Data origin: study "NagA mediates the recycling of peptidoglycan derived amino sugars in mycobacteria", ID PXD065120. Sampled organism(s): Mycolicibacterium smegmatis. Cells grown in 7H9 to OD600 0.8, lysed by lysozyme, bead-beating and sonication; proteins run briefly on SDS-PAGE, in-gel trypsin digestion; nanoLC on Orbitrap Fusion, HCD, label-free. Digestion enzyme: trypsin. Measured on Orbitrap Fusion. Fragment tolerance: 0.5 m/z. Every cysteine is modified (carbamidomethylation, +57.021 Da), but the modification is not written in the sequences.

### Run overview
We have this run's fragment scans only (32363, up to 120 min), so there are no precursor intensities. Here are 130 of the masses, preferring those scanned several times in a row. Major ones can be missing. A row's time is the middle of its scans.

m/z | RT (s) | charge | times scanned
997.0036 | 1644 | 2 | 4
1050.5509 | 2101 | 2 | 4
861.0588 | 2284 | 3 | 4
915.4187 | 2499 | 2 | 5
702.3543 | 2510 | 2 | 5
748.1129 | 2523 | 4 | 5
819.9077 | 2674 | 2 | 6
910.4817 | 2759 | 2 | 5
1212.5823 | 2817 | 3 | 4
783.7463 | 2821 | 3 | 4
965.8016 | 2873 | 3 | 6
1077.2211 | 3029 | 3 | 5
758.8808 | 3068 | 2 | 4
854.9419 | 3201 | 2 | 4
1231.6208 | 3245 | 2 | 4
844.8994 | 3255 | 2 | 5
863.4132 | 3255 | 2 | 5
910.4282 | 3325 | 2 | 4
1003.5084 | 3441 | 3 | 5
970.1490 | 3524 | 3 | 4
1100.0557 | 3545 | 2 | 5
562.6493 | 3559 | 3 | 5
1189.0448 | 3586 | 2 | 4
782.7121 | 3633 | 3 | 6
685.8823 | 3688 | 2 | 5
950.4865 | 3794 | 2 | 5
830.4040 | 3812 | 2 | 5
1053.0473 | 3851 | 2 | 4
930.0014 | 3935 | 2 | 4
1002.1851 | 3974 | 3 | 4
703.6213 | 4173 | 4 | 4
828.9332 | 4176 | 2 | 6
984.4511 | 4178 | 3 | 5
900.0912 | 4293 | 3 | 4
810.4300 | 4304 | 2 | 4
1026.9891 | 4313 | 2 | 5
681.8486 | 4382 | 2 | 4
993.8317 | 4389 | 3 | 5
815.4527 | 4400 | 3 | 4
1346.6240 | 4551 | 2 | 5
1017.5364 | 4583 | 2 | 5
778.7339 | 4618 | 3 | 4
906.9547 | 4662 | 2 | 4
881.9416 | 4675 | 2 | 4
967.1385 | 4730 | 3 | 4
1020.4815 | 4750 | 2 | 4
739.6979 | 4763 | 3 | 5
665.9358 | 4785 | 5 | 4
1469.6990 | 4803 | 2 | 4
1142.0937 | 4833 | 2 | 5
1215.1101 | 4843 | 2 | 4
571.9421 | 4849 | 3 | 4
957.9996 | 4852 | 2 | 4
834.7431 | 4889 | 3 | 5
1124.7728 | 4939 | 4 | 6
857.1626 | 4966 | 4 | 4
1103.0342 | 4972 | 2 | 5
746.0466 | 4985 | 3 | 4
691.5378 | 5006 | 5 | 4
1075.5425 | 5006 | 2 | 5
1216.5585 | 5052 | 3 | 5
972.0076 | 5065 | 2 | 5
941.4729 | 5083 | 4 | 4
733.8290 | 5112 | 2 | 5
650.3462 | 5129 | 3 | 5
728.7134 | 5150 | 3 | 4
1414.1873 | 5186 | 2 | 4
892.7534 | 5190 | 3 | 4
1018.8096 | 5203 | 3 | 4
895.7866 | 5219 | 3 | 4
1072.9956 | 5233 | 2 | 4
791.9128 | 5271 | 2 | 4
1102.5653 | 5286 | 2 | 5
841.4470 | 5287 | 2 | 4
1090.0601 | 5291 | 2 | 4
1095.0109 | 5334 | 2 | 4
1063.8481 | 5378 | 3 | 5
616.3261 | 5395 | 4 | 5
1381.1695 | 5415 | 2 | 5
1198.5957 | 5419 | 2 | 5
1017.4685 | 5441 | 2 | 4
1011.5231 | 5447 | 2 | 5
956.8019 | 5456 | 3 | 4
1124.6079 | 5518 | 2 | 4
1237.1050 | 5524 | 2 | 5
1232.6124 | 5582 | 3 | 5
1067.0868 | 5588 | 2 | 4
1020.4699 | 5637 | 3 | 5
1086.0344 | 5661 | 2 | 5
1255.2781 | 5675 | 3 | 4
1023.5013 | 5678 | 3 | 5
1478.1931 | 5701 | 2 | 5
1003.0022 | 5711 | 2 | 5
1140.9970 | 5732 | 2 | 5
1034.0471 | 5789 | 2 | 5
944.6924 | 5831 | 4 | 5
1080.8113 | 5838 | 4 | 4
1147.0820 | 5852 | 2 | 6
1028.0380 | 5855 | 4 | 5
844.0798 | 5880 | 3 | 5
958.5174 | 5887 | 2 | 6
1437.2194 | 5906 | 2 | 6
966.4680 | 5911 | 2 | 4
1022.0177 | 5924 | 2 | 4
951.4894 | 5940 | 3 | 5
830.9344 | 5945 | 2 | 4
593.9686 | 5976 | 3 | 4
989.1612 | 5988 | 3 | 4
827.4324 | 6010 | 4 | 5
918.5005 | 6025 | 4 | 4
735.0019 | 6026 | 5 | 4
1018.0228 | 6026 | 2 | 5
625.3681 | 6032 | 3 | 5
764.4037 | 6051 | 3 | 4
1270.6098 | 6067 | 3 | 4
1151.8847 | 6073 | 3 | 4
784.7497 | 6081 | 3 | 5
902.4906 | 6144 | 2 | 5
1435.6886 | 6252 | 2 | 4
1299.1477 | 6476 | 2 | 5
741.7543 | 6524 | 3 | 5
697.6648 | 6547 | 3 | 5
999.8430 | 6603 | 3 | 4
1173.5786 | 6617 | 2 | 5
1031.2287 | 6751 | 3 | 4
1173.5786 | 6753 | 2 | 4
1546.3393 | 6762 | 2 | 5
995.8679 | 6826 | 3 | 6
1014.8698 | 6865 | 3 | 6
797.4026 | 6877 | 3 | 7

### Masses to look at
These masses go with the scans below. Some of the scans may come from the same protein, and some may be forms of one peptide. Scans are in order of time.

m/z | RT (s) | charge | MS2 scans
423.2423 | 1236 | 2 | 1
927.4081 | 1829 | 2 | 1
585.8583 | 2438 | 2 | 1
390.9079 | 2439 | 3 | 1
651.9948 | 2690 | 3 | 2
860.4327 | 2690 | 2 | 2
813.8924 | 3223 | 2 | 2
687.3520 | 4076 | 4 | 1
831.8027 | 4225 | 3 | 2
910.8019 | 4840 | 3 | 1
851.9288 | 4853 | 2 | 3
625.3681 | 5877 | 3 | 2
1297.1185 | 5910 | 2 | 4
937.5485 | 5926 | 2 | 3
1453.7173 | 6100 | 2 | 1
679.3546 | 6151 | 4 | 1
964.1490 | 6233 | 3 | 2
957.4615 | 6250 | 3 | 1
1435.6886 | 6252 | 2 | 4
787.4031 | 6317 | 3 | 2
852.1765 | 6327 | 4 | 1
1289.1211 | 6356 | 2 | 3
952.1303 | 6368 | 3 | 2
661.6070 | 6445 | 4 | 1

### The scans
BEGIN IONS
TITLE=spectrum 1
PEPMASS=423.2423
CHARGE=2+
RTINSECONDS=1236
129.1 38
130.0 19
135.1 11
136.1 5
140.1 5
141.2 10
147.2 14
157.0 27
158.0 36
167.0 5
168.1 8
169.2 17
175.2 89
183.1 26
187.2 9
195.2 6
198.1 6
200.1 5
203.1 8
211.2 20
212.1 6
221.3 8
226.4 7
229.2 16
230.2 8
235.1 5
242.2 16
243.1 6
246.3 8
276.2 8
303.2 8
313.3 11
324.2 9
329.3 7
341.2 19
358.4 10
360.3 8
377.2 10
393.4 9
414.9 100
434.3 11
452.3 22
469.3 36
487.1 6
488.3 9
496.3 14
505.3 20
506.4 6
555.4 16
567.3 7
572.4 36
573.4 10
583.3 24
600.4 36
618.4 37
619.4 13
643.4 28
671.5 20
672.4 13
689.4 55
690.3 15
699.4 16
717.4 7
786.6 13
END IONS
Best hit: RAIQMAR
Match confidence: 99%
Protein: Pyruvate kinase (pyk, I7GAS3)
Annotation: 129.1 a1; 175.2 y1; 200.1 a2; 211.2 b2-NH3; 229.2 y2-NH3; 246.3 y2; 313.3 a3; 324.2 b3-NH3; 341.2 b3; 360.3 y3-NH3; 377.2 y3; 452.3 b4-NH3; 469.3 b4; 488.3 y4-NH3; 505.3 y4; 506.4 y4 iso1; 583.3 b5-NH3; 600.4 b5; 618.4 y5; 619.4 y5 iso1; 643.4 a6; 671.5 b6; 689.4 y6; 690.3 y6 iso1

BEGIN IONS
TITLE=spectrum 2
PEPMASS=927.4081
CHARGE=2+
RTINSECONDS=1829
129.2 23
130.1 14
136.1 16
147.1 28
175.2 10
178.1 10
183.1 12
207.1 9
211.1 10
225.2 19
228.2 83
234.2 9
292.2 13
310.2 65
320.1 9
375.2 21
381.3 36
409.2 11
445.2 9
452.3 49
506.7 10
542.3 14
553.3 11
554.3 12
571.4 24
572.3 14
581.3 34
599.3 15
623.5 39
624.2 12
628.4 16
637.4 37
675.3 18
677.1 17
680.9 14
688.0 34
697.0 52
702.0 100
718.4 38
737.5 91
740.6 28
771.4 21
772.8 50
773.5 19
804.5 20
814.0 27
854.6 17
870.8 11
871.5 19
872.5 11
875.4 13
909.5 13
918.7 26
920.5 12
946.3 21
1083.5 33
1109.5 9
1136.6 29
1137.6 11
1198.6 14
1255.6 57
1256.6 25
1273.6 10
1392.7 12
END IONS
Best hit: LNFSHGDYSDHEAAYK
Match confidence: 99%
Protein: Pyruvate kinase (pyk, I7GAS3)
Annotation: 129.2 y1-H2O; 136.1 imm(Y); 147.1 y1; 211.1 b2-NH3; 228.2 b2; 292.2 y2-H2O; 310.2 y2; 375.2 b3; 381.3 y3; 445.2 b4-NH3; 452.3 y4; 542.3 y9++; 571.4 a5; 581.3 y5; 599.3 b5; 628.4 a6 or y11++; 637.4 b11++; 688.0 y12-H2O++; 697.0 y12++; 702.0 b12++; 718.4 y6; 737.5 b13++; 740.6 y13++; 771.4 b7; 772.8 b14++; 814.0 y14++; 854.6 b15++; 870.8 y15++; 918.7 precursor-H2O++; 920.5 y8; 1083.5 y9; 1136.6 b10; 1137.6 b10 iso1; 1198.6 y10; 1255.6 y11; 1273.6 b11; 1392.7 y12

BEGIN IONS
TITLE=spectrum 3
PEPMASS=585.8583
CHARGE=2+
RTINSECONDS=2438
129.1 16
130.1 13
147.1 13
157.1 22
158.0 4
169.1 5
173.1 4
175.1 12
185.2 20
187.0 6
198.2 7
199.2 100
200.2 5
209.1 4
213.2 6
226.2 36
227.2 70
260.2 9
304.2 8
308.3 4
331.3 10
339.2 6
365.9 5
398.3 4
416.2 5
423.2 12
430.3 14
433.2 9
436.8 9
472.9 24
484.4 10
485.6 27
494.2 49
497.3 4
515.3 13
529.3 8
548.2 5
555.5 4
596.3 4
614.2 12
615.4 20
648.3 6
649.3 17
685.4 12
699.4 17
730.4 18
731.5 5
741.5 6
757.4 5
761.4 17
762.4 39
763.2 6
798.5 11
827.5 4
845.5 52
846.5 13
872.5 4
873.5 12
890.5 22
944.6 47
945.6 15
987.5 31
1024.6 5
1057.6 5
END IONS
Best hit: LLVDDGKVALK
Match confidence: 99%
Protein: Pyruvate kinase (pyk, I7GAS3)
Annotation: 129.1 y1-H2O; 147.1 y1; 199.2 a2; 209.1 b2-H2O; 227.2 b2; 260.2 y2; 331.3 y3; 365.9 y7++; 423.2 b4-H2O; 430.3 y4; 472.9 y9++; 529.3 y10++; 596.3 b6-NH3; 615.4 y6; 730.4 y7; 731.5 y7 iso1; 741.5 b7; 827.5 y8-H2O; 845.5 y8; 846.5 y8 iso1; 944.6 y9; 945.6 y9 iso1; 1024.6 b10; 1057.6 y10

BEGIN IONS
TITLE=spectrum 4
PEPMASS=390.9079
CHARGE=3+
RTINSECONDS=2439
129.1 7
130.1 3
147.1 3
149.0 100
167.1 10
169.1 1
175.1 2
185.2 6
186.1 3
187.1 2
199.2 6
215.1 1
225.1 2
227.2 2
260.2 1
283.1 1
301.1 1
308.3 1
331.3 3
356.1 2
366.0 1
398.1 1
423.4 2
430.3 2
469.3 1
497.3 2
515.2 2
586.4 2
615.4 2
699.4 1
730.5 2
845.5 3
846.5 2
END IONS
The same neutral mass as scan 3, at another charge and at about the same time. Shared peaks include scan 3's y1, y3, y7 and y8.
Best hit: LLVDDGKVALK
Match confidence: 90%
Protein: Pyruvate kinase (pyk, I7GAS3)
Annotation: 129.1 y1-H2O; 147.1 y1; 199.2 a2; 331.3 y3; 730.5 y7; 845.5 y8; 846.5 y8 iso1

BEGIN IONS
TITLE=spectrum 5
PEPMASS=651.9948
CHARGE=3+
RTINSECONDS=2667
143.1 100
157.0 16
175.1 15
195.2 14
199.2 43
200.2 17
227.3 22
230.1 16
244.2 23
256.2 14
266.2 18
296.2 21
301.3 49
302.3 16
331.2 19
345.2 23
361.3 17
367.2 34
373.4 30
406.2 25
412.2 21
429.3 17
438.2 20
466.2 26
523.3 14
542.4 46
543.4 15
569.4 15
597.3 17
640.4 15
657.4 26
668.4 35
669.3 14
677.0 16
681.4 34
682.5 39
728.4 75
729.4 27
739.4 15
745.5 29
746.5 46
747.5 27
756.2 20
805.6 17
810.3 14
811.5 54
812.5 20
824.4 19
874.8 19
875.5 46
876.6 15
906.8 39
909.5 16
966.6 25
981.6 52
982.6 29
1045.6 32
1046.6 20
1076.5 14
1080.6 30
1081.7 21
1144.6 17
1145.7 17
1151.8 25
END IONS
Best hit: AASDVTGHAVGIM(ox)ADLQGPK
Match confidence: 99%
Protein: Pyruvate kinase (pyk, I7GAS3)
Annotation: 143.1 b2; 230.1 b3; 244.2 y2; 301.3 y3; 345.2 b4; 412.2 y4-NH3; 429.3 y4; 438.2 y8++; 523.3 y10++; 542.4 y5; 543.4 y5 iso1; 640.4 y6-NH3 or b14-H2O++; 657.4 y6; 677.0 y13++; 728.4 y7; 729.4 y7 iso1; 739.4 b8; 756.2 y15++; 805.6 y16++; 810.3 b9; 875.5 y8; 876.6 y8 iso1; 906.8 y18++; 909.5 b10; 966.6 b11; 1045.6 y10; 1046.6 y10 iso1; 1144.6 y11

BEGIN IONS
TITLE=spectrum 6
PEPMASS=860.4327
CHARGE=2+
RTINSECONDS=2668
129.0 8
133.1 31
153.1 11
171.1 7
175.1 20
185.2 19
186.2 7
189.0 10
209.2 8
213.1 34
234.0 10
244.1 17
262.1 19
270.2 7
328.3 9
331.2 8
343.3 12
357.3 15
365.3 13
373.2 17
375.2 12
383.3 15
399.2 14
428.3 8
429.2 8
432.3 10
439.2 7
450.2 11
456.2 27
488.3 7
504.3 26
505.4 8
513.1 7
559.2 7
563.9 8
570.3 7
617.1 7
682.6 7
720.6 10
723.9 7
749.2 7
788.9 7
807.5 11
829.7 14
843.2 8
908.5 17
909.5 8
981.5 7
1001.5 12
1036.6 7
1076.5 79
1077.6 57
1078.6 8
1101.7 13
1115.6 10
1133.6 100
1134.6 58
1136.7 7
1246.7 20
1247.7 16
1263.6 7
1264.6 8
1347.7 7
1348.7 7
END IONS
Best hit: IVCTLGPATSTDETVR
Match confidence: 99%
Protein: Pyruvate kinase (pyk, I7GAS3)
Annotation: 175.1 y1; 185.2 a2; 213.1 b2; 357.3 y3-H2O; 373.2 b3; 375.2 y3; 456.2 b4-H2O; 504.3 y4; 505.4 y4 iso1; 570.3 b5-NH3; 720.6 y6; 807.5 y7; 908.5 y8; 909.5 y8 iso1; 1076.5 y10; 1077.6 y10 iso1; 1101.7 b11; 1115.6 y11-H2O; 1133.6 y11; 1134.6 y11 iso1; 1246.7 y12; 1247.7 y12 iso1; 1347.7 y13; 1348.7 y13 iso1

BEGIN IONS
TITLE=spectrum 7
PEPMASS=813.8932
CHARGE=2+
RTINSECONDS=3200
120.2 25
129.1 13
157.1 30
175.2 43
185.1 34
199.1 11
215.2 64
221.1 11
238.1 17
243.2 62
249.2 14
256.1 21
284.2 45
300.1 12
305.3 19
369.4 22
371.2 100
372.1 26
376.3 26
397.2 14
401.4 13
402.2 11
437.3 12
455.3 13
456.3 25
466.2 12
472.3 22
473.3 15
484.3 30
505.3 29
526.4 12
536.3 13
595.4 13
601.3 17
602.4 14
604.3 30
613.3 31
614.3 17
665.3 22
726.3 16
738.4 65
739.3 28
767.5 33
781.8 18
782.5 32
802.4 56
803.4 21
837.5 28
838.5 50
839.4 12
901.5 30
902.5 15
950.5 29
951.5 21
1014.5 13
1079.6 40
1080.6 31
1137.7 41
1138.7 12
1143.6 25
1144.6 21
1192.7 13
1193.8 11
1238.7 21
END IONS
Best hit: SPADIELVHEVM(ox)DR
Match confidence: 99%
Protein: Pyruvate kinase (pyk, I7GAS3)
Annotation: 157.1 a2 or y1-H2O; 175.2 y1; 185.1 b2; 238.1 b3-H2O; 256.1 b3; 371.2 b4; 372.1 b4 iso1; 437.3 y3; 456.3 a5; 466.2 b5-H2O; 484.3 b5; 536.3 y4; 595.4 b6-H2O; 613.3 b6; 665.3 y5; 726.3 b7; 802.4 y6; 803.4 y6 iso1; 901.5 y7; 902.5 y7 iso1; 1014.5 y8; 1143.6 y9; 1144.6 y9 iso1; 1238.7 y10-H2O

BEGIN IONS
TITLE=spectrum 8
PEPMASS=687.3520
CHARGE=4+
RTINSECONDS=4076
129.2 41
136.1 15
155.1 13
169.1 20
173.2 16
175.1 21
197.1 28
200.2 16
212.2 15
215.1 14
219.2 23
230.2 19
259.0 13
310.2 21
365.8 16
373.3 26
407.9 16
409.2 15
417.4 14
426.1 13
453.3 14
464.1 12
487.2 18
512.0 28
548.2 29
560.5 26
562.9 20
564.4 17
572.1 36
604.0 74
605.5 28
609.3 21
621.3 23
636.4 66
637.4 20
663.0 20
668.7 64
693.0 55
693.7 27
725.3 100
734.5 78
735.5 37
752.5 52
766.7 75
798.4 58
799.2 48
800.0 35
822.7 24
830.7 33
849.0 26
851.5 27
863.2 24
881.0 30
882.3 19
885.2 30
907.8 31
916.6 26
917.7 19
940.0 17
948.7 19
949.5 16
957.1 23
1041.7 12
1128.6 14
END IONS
Best hit: ENAKPVIVATQM(ox)LESM(ox)IENSRPTR
Match confidence: 99%
Protein: Pyruvate kinase (pyk, I7GAS3)
Annotation: 175.1 y1; 259.0 y2-NH3; 365.8 y6++; 373.3 y3; 560.5 y9++; 604.0 y10++; 609.3 y15+++; 621.3 b6-H2O; 725.3 y12++; 734.5 b7-H2O; 735.5 b7-H2O iso1; 752.5 b7; 798.4 y13++; 851.5 b8; 948.7 y16++

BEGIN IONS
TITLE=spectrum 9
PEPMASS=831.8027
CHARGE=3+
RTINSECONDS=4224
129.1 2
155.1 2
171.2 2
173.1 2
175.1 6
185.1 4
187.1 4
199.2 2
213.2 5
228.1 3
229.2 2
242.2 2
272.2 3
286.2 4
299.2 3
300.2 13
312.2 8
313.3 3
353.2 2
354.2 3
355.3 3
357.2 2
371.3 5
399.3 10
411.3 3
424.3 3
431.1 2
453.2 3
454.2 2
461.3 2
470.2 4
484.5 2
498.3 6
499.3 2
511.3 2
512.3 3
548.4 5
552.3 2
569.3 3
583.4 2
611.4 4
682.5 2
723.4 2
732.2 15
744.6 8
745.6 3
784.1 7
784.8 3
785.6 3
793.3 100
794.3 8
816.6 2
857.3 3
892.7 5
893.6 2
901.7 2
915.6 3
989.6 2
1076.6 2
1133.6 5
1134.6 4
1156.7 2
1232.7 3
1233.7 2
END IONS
Best hit: GELVVIVAGAPPGTVGSTNLIHVHR
Match confidence: 99%
Protein: Pyruvate kinase (pyk, I7GAS3)
Annotation: 175.1 y1; 187.1 b2; 272.2 a3; 300.2 b3; 312.2 y2; 371.3 a4; 399.3 b4; 411.3 y3; 498.3 b5; 499.3 b5 iso1; 548.4 y4; 552.3 b12++; 583.4 a6; 611.4 b6; 682.5 a7; 732.2 y22+++; 744.6 y14++; 793.3 y15++; 892.7 y18++; 1076.6 y9; 1133.6 y10; 1134.6 y10 iso1; 1232.7 y11; 1233.7 y11 iso1

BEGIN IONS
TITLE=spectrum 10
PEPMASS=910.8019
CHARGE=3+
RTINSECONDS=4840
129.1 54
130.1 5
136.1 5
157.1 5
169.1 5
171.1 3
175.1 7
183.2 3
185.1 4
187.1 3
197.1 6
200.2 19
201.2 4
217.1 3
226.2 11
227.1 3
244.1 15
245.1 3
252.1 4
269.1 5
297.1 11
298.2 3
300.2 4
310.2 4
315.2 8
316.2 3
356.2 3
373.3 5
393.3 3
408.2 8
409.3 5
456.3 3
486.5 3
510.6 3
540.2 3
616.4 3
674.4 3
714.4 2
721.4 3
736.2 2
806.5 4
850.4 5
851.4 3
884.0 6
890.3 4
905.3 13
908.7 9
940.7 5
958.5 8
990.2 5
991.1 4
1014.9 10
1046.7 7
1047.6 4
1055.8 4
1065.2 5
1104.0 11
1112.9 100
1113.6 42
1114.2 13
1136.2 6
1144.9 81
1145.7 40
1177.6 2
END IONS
Against scan 8, this peptide measures about 16.00 Da lighter. The peaks in common include that scan's y1 and y3. Shifted by that mass, divided by the ion's charge: that scan's y16++ to 940.7.
Best hit: ENAKPVIVATQMLESM(ox)IENSRPTR
Match confidence: 60%
Next best: ENAKPVIVATQM(ox)LESMIENSRPTR (40%)
Protein: Pyruvate kinase (pyk, I7GAS3)
Annotation (first sequence): 157.1 y1-H2O; 175.1 y1; 226.2 b2-H2O; 244.1 b2; 297.1 b3-H2O; 315.2 b3; 356.2 y3-NH3; 373.3 y3; 540.2 b5; 616.4 y5; 940.7 y16++; 990.2 y17++; 1046.7 y18++; 1144.9 y20++

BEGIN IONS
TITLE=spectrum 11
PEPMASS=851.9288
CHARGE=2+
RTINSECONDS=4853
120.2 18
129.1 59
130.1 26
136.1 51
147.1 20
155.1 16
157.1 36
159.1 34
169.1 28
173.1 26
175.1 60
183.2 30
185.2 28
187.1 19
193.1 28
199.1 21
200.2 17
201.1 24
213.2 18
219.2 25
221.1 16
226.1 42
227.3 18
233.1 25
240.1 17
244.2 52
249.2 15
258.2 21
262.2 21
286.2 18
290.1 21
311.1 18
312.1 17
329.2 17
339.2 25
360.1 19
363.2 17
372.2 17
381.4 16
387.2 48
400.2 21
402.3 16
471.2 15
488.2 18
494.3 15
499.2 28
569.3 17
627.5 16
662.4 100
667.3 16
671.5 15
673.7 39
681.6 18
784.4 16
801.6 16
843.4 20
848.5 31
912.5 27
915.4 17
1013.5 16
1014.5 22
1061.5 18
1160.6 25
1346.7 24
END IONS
Best hit: GVSLPGMNVSVPAMSEK
Match confidence: 99%
Protein: Pyruvate kinase (pyk, I7GAS3)
Annotation: 129.1 a2; 147.1 y1; 157.1 b2; 226.1 b3-H2O; 244.2 b3; 258.2 y2-H2O; 329.2 a4; 339.2 b4-H2O; 363.2 y3; 494.3 y4; 662.4 y6; 673.7 y13++; 848.5 y8; 1061.5 y10; 1346.7 y13

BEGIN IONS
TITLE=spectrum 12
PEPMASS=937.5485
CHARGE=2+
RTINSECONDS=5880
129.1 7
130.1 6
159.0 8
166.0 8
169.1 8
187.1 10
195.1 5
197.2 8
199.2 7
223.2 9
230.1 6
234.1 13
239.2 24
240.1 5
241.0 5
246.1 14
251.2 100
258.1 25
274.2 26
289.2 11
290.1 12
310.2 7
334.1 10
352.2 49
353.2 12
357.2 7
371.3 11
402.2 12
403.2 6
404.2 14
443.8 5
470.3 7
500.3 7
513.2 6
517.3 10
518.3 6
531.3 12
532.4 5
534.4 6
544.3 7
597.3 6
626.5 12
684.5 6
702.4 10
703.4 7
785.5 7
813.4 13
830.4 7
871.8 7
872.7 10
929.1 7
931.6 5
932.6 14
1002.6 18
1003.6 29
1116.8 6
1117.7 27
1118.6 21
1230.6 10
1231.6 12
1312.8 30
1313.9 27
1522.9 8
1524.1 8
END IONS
Best hit: LHTPLPVLAFTALPEVR
Match confidence: 99%
Protein: Pyruvate kinase (pyk, I7GAS3)
Annotation: 223.2 a2; 234.1 b2-NH3; 251.2 b2; 274.2 y2; 334.1 b3-H2O; 352.2 b3; 353.2 b3 iso1; 403.2 y3; 500.3 y4; 534.4 a5; 544.3 b5-H2O; 684.5 y6; 785.5 y7; 932.6 y8; 1003.6 y9; 1116.8 y10; 1312.8 y12; 1313.9 y12 iso1; 1522.9 y14

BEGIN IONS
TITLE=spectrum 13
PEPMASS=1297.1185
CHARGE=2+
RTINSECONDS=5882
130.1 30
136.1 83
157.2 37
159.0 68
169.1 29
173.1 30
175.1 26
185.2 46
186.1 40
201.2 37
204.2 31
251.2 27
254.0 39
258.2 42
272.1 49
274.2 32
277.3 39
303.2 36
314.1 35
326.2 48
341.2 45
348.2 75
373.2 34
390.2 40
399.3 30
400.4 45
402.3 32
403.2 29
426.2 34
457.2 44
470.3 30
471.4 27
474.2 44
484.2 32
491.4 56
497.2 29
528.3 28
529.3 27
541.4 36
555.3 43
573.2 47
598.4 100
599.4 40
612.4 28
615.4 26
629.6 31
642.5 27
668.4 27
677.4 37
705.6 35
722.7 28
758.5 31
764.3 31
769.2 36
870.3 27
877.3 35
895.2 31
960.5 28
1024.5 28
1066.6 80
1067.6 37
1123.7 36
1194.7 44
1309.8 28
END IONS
Best hit: AEASDVANAVLDGADAVM(ox)LSGETSVGK
Match confidence: 99%
Protein: Pyruvate kinase (pyk, I7GAS3)
Annotation: 130.1 y1-NH3; 173.1 a2; 201.2 b2; 204.2 y2; 272.1 b3; 303.2 y3; 341.2 b4-H2O; 390.2 y4; 474.2 b5; 491.4 y5; 555.3 b6-H2O; 573.2 b6; 677.4 y7; 758.5 b8; 764.3 y8; 877.3 y9; 1024.5 y10 or b11-NH3; 1123.7 y11; 1194.7 y12; 1309.8 y13

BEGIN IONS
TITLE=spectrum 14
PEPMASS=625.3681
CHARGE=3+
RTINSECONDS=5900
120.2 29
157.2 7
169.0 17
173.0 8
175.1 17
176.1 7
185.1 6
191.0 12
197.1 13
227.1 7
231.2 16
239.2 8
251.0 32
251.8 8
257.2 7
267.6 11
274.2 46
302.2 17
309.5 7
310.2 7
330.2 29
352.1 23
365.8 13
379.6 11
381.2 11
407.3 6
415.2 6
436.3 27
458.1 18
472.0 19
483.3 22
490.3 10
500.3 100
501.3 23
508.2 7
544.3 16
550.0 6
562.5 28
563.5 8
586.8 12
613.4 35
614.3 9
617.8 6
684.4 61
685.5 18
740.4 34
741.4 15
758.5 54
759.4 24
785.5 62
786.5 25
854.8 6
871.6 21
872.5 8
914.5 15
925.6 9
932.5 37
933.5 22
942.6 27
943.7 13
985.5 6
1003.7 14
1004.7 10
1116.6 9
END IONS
Same neutral mass as scan 12, in a different charge state and at about the same time. Shared peaks include scan 12's b3, y2, y4, y6, y7, y8, y9 and y10.
Best hit: LHTPLPVLAFTALPEVR
Match confidence: 99%
Protein: Pyruvate kinase (pyk, I7GAS3)
Annotation: 120.2 imm(F); 157.2 y1-H2O; 175.1 y1; 251.0 y4++ or b2; 257.2 y2-NH3; 274.2 y2; 330.2 b6++; 352.1 b3; 436.3 b8++; 472.0 b9++; 483.3 y4-NH3; 500.3 y4; 501.3 y4 iso1; 544.3 b5-H2O; 550.0 y10-H2O++; 613.4 y5; 614.3 y5 iso1; 684.4 y6; 685.5 y6 iso1; 740.4 b7-H2O; 741.4 b7-H2O iso1; 758.5 b7; 759.4 b7 iso1; 785.5 y7; 786.5 y7 iso1; 871.6 b8; 872.5 b8 iso1; 932.5 y8; 933.5 y8 iso1; 942.6 b9; 943.7 b9 iso1; 985.5 y9-H2O; 1003.7 y9; 1004.7 y9 iso1; 1116.6 y10

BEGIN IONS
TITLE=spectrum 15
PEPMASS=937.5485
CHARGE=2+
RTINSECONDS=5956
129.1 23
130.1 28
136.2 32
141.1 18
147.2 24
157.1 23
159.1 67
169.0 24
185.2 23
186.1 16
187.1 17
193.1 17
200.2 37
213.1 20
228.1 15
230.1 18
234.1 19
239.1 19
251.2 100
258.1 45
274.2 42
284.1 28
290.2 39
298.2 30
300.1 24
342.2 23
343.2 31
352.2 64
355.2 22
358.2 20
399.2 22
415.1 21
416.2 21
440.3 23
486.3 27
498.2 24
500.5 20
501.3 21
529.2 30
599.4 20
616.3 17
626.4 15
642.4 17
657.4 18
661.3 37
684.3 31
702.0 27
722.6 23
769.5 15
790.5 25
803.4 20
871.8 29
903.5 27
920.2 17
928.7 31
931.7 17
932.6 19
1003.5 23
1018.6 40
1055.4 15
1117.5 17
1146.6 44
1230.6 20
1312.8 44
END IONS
Same precursor as scan 12. Shared peaks include scan 12's b2, b3, y2, y6, y8, y9 and y12.
Best hit: LHTPLPVLAFTALPEVR
Match confidence: 99%
Protein: Pyruvate kinase (pyk, I7GAS3)
Annotation: 157.1 y1-H2O; 251.2 b2; 274.2 y2; 352.2 b3; 684.3 y6; 928.7 precursor-H2O++; 932.6 y8; 1003.5 y9; 1312.8 y12

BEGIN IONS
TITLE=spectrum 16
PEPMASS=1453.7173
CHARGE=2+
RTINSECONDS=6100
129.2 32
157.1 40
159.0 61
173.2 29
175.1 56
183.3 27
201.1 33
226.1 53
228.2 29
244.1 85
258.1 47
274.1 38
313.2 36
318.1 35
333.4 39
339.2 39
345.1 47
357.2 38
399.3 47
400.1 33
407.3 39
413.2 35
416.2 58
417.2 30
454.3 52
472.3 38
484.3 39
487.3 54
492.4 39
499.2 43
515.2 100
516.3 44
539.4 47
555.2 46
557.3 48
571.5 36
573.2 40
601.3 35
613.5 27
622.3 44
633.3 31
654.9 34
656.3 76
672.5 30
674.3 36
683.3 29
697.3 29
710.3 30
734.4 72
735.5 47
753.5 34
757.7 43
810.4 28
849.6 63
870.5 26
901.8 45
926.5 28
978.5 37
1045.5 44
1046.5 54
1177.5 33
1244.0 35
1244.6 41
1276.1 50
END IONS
Best hit: GVSLPGM(ox)NVSVPAMSEKDIEDLEFAVR
Match confidence: 60%
Next best: GVSLPGMNVSVPAM(ox)SEKDIEDLEFAVR (30%)
Protein: Pyruvate kinase (pyk, I7GAS3)
Annotation (first sequence): 129.2 a2; 157.1 b2; 175.1 y1; 226.1 b3-H2O; 244.1 b3; 274.1 y2; 339.2 b4-H2O; 345.1 y3; 357.2 b4; 454.3 b5; 492.4 y4; 734.4 y6; 978.5 y8

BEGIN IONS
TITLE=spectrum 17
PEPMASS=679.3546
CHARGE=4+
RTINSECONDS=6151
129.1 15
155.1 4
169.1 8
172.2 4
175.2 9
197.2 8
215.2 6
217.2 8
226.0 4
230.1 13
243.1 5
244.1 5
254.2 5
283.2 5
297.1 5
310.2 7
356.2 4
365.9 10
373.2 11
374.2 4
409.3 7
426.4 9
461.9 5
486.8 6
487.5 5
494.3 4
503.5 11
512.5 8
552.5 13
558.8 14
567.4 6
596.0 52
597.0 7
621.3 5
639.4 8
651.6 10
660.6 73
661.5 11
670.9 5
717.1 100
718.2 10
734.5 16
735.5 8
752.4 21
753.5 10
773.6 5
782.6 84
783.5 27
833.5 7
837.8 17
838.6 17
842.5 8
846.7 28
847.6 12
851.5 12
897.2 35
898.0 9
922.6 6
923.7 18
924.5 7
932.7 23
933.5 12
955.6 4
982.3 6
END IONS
Against scan 8, this peptide measures about 31.99 Da lighter. The peaks in common include scan 8's b7, b8, y1, y3 and y6++. Moved by the same mass, divided by the ion's charge: that scan's y13++ to 782.6, y16++ to 932.7.
Best hit: ENAKPVIVATQMLESMIENSRPTR
Match confidence: 99%
Protein: Pyruvate kinase (pyk, I7GAS3)
Annotation: 175.2 y1; 226.0 b2-H2O; 244.1 b2; 297.1 b3-H2O; 356.2 y3-NH3; 365.9 y6++; 373.2 y3; 374.2 y3 iso1; 426.4 b8++; 461.9 b9++; 486.8 y8++; 552.5 y9++; 596.0 y10++; 621.3 b6-H2O; 639.4 b6; 660.6 y11++; 717.1 y12++; 734.5 b7-H2O; 752.4 b7; 753.5 b7 iso1; 782.6 y13++; 833.5 b8-H2O; 842.5 y7-NH3; 846.7 y14++; 851.5 b8; 897.2 y15++; 922.6 b9; 923.7 y16-H2O++; 932.7 y16++; 955.6 y8-NH3; 982.3 y17++

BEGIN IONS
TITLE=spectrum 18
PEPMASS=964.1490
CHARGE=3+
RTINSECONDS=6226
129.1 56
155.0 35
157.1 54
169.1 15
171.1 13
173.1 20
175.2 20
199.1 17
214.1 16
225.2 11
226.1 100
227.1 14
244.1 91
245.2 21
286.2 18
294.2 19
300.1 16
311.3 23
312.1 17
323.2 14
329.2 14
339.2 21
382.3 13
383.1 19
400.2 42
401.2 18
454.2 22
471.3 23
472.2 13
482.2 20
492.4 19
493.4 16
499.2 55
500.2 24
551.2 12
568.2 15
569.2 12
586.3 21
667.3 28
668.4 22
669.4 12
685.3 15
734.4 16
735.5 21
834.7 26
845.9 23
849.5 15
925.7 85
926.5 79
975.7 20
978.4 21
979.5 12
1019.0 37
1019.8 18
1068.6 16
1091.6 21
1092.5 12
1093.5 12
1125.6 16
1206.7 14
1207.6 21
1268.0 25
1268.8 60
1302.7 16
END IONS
Best hit: GVSLPGMNVSVPAMSEKDIEDLEFAVR
Match confidence: 99%
Protein: Pyruvate kinase (pyk, I7GAS3)
Annotation: 129.1 a2; 157.1 b2; 173.1 y3++; 175.2 y1; 226.1 b3-H2O; 244.1 b3; 311.3 y5++; 329.2 a4; 339.2 b4-H2O; 454.2 b5; 492.4 y4; 734.4 y6; 849.5 y7; 925.7 y16++; 978.4 y8; 979.5 y8 iso1; 1019.0 y18++; 1091.6 y9; 1092.5 y9 iso1; 1206.7 y10

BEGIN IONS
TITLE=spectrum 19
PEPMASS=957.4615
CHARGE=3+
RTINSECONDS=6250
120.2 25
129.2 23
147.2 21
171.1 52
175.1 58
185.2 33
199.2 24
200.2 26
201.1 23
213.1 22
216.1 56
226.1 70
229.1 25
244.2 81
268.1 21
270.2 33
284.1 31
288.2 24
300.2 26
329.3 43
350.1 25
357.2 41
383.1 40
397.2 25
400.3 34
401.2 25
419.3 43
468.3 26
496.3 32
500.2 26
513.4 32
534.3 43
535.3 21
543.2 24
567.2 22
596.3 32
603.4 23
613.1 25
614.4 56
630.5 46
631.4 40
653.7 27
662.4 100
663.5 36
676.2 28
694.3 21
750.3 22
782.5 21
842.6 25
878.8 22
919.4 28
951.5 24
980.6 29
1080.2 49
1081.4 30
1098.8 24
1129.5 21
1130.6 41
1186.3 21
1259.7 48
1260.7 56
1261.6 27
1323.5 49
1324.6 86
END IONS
Best hit: SQLALTWGTETFIVPQM(ox)SNTDDMIR
Match confidence: 99%
Protein: Pyruvate kinase (pyk, I7GAS3)
Annotation: 120.2 imm(F); 175.1 y1; 199.2 b2-NH3; 216.1 b2; 270.2 y2-H2O; 288.2 y2; 329.3 b3; 400.3 b4; 419.3 y3; 496.3 b5-NH3; 513.4 b5; 534.3 y4; 596.3 b6-H2O; 614.4 b6; 662.4 y11++; 750.3 y6; 782.5 b7-H2O; 1323.5 y11

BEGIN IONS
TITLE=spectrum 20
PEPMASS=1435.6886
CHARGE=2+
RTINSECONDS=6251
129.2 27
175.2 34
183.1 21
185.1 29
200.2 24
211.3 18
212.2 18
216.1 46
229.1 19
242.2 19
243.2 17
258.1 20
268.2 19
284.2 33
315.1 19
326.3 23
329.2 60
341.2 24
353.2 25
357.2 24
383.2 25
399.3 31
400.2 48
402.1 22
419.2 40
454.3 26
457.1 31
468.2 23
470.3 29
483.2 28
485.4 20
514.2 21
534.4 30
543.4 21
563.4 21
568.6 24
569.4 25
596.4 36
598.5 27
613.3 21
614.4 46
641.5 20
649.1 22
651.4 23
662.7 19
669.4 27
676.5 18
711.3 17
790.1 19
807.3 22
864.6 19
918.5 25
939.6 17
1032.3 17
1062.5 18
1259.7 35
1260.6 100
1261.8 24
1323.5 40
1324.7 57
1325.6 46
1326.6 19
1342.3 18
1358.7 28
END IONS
Same neutral mass as scan 19, in a different charge state and at about the same time. Shared peaks include scan 19's b2, b3, b4, b6, y1, y3 and y11.
Best hit: SQLALTWGTETFIVPQM(ox)SNTDDMIR
Match confidence: 90%
Protein: Pyruvate kinase (pyk, I7GAS3)
Annotation: 175.2 y1; 216.1 b2; 329.2 b3; 383.2 b4-NH3; 400.2 b4; 419.2 y3; 485.4 a5; 614.4 b6; 1323.5 y11

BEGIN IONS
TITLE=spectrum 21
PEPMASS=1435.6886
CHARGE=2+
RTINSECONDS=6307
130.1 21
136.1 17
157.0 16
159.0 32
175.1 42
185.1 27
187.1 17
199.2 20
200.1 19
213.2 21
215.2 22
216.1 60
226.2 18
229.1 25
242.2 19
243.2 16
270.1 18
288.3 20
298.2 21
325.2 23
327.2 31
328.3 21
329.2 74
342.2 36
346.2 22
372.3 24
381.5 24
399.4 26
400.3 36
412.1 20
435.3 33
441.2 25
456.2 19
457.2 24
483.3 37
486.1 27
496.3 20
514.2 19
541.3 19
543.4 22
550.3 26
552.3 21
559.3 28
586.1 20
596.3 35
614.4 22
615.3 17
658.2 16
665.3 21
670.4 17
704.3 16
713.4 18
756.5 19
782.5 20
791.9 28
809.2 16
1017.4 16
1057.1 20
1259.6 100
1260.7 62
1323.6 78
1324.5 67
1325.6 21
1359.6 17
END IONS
The same precursor as scan 20. A modification may sit on another residue here, which would move the fragments between the two sites. Recurring here: scan 20's b2, b3, b4, b6, y1 and y11.
Best hit: SQLALTWGTETFIVPQMSNTDDM(ox)IR
Match confidence: 90%
Protein: Pyruvate kinase (pyk, I7GAS3)
Annotation: 159.0 imm(W); 175.1 y1; 199.2 b2-NH3; 216.1 b2; 270.1 y2-H2O; 288.3 y2; 329.2 b3; 372.3 a4; 400.3 b4; 435.3 y3; 496.3 b5-NH3; 550.3 y4; 596.3 b6-H2O; 614.4 b6; 665.3 y5; 782.5 b7-H2O; 1323.6 y11; 1324.5 y11 iso1

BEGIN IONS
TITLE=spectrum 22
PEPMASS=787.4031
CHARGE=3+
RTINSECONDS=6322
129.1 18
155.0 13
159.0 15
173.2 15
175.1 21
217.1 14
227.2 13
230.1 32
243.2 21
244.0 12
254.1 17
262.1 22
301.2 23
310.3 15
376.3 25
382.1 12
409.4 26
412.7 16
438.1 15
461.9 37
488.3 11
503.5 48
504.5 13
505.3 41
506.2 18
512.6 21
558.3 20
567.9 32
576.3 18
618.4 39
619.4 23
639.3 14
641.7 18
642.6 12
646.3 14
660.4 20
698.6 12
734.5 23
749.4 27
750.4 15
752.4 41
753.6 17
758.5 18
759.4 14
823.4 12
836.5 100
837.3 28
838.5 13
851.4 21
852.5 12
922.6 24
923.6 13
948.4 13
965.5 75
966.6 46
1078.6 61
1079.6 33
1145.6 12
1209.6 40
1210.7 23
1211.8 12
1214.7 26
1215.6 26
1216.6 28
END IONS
Relative to scan 17, the neutral mass is about 354.20 Da lighter. Recurring here: that scan's b6, b7, b9, b9++ and y1.
Best hit: ENAKPVIVATQMLESMIENSR
Match confidence: 99%
Protein: Pyruvate kinase (pyk, I7GAS3)
Annotation: 175.1 y1; 262.1 y2; 376.3 y3; 461.9 b9++; 488.3 y4-NH3; 503.5 b10-H2O++; 505.3 y4; 506.2 y4 iso1; 512.6 b10++; 576.3 b11++; 618.4 y5; 639.3 b6; 660.4 y11-H2O++; 698.6 b13++; 734.5 b7-H2O; 749.4 y6; 750.4 y6 iso1; 752.4 b7; 753.6 b7 iso1; 836.5 y7; 837.3 y7 iso1; 922.6 b9; 923.6 b9 iso1; 965.5 y8; 966.6 y8 iso1; 1078.6 y9; 1079.6 y9 iso1; 1209.6 y10; 1210.7 y10 iso1

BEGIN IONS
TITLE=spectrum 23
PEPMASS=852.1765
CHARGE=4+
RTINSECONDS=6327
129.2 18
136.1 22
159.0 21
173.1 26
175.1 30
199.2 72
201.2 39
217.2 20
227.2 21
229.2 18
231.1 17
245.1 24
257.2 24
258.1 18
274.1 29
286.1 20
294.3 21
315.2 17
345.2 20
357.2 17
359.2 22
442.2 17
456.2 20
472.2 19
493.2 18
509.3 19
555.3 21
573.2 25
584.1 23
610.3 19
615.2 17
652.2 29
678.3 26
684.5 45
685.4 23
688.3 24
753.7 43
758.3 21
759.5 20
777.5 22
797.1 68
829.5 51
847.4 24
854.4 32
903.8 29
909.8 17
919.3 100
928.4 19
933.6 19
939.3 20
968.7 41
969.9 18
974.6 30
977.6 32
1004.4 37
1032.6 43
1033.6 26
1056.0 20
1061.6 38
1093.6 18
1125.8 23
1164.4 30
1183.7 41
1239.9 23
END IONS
Against scan 13, the neutral mass is about 812.45 Da heavier. Shared peaks include scan 13's b2, b6 and b8.
Best hit: AEASDVANAVLDGADAVMLSGETSVGKYPLEAVR
Match confidence: 99%
Protein: Pyruvate kinase (pyk, I7GAS3)
Annotation: 136.1 imm(Y); 173.1 a2 or y3++; 175.1 y1; 201.2 b2; 257.2 y2-NH3; 274.1 y2; 294.3 y5++; 345.2 y3; 359.2 b4; 456.2 b5-H2O or y4-H2O; 555.3 b6-H2O; 573.2 b6; 684.5 y6; 685.4 y6 iso1; 753.7 y14++; 758.3 b8; 797.1 y15++; 829.5 b9; 847.4 y7; 919.3 y17++; 928.4 b10; 968.7 y18++; 1004.4 y19++; 1032.6 y9; 1033.6 y9 iso1; 1061.6 y20++; 1125.8 y22++; 1239.9 y24++

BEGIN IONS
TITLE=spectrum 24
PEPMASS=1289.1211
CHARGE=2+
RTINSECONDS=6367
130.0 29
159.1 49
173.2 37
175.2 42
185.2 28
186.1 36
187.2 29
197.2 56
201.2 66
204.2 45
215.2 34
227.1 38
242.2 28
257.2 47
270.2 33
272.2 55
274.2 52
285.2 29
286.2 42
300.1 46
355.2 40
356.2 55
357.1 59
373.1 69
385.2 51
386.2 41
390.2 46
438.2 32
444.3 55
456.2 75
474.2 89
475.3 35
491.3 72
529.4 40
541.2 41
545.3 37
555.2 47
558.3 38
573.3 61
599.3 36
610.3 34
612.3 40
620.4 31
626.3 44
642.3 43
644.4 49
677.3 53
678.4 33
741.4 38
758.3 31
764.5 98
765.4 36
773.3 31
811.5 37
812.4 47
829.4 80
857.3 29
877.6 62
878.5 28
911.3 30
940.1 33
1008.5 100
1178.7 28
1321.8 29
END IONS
Compared with scan 13, the neutral mass is about 15.99 Da lighter. Recurring here: that scan's b6, b8, y2, y4, y5, y7, y8 and y9. Moved by the same mass: that scan's y12 to 1178.7.
Best hit: AEASDVANAVLDGADAVMLSGETSVGK
Match confidence: 99%
Protein: Pyruvate kinase (pyk, I7GAS3)
Annotation: 130.0 y1-NH3; 173.2 a2; 201.2 b2; 204.2 y2; 272.2 b3; 285.2 y3-H2O; 390.2 y4; 456.2 b5-H2O; 474.2 b5; 475.3 b5 iso1; 491.3 y5; 573.3 b6; 620.4 y6; 644.4 b7; 677.3 y7; 758.3 b8; 764.5 y8; 765.4 y8 iso1; 812.4 b9-NH3; 829.4 b9; 877.6 y9; 878.5 y9 iso1; 1008.5 y10; 1178.7 y12

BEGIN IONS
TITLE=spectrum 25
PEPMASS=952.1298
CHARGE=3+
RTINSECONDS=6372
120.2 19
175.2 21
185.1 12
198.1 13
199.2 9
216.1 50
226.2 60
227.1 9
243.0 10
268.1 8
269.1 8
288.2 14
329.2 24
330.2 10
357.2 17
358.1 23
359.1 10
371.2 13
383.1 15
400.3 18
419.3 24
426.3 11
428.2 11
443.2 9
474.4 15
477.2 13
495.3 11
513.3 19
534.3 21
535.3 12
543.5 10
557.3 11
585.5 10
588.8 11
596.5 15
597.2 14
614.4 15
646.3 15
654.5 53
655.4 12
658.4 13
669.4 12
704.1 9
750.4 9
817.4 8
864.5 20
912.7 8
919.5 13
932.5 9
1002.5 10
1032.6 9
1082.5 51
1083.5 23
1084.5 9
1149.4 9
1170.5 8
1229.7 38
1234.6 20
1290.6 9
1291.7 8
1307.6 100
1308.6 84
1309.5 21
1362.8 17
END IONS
Against scan 20, this peptide measures about 16.00 Da lighter. The peaks in common include that scan's b2, b3, b4, b6, y1 and y3. Shifted by that mass: that scan's y11 to 1307.6.
Best hit: SQLALTWGTETFIVPQMSNTDDMIR
Match confidence: 99%
Protein: Pyruvate kinase (pyk, I7GAS3)
Annotation: 120.2 imm(F); 175.2 y1; 198.1 b2-H2O; 216.1 b2; 288.2 y2; 329.2 b3; 400.3 b4; 419.3 y3; 495.3 b5-H2O; 513.3 b5; 534.3 y4; 614.4 b6; 654.5 y11++; 704.1 y12++; 750.4 y6; 864.5 y7; 1082.5 y9; 1083.5 y9 iso1; 1170.5 b11-H2O; 1290.6 y11-NH3; 1291.7 y11-NH3 iso1; 1307.6 y11; 1308.6 y11 iso1

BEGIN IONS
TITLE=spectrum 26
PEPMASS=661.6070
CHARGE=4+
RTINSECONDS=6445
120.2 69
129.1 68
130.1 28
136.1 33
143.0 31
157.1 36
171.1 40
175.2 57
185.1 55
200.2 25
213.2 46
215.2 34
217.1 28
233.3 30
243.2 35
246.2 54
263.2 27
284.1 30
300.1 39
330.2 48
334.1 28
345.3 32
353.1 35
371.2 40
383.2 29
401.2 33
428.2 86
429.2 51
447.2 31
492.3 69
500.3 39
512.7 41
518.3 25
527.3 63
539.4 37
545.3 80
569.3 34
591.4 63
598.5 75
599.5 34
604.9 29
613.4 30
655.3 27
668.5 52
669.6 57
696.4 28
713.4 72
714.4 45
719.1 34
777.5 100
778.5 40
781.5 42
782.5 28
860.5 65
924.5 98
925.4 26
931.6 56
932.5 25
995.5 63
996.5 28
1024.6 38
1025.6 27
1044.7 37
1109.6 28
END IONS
Best hit: LEKPEAIENLEAVVLAFDAVM(ox)VAR
Match confidence: 99%
Protein: Pyruvate kinase (pyk, I7GAS3)
Annotation: 120.2 imm(F); 175.2 y1; 215.2 a2; 243.2 b2; 246.2 y2; 345.3 y3; 371.2 b3; 492.3 y4; 569.3 b10++; 591.4 y5; 668.5 b6; 669.6 b12++; 719.1 b13++; 777.5 y7; 778.5 y7 iso1; 781.5 b7; 860.5 b16++; 924.5 y8; 925.4 y8 iso1; 995.5 y9; 996.5 y9 iso1; 1024.6 b9; 1025.6 b9 iso1; 1109.6 a10

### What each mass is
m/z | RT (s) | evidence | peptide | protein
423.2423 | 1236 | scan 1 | RAIQMAR | pyk
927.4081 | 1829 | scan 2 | LNFSHGDYSDHEAAYK | pyk
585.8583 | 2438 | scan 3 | LLVDDGKVALK | pyk
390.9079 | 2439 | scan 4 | LLVDDGKVALK | pyk
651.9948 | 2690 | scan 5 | AASDVTGHAVGIM(ox)ADLQGPK | pyk
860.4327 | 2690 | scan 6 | IVCTLGPATSTDETVR | pyk
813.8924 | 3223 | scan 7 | SPADIELVHEVM(ox)DR | pyk
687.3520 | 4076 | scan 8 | ENAKPVIVATQM(ox)LESM(ox)IENSRPTR | pyk
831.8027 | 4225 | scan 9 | GELVVIVAGAPPGTVGSTNLIHVHR | pyk
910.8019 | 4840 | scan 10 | ENAKPVIVATQMLESM(ox)IENSRPTR (site uncertain) | pyk
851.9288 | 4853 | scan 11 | GVSLPGMNVSVPAMSEK | pyk
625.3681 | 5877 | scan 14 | LHTPLPVLAFTALPEVR | pyk
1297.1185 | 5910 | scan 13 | AEASDVANAVLDGADAVM(ox)LSGETSVGK | pyk
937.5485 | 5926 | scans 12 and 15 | LHTPLPVLAFTALPEVR | pyk
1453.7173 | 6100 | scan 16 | GVSLPGM(ox)NVSVPAMSEKDIEDLEFAVR (site uncertain) | pyk
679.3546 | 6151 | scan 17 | ENAKPVIVATQMLESMIENSRPTR | pyk
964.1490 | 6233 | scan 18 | GVSLPGMNVSVPAMSEKDIEDLEFAVR | pyk
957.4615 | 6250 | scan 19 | SQLALTWGTETFIVPQM(ox)SNTDDMIR | pyk
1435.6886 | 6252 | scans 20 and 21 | SQLALTWGTETFIVPQM(ox)SNTDDMIR | pyk
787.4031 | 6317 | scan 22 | ENAKPVIVATQMLESMIENSR | pyk
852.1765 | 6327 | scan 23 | AEASDVANAVLDGADAVMLSGETSVGKYPLEAVR | pyk
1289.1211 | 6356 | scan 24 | AEASDVANAVLDGADAVMLSGETSVGK | pyk
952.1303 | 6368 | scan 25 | SQLALTWGTETFIVPQMSNTDDMIR | pyk
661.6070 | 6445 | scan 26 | LEKPEAIENLEAVVLAFDAVM(ox)VAR | pyk

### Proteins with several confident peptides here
- Scans 1, 2, 3, 4, 5, 6, 7, 8, 9, 10, 11, 12, 13, 14, 15, 16, 17, 18, 19, 20, 21, 22, 23, 24, 25 and 26: 16 peptides of Pyruvate kinase (pyk, I7GAS3). These scans cover residues 7-22, 34-49, 53-72, 122-132, 156-182, 195-208, 219-242, 260-324, 386-427 and 442-466 of its 472 residues.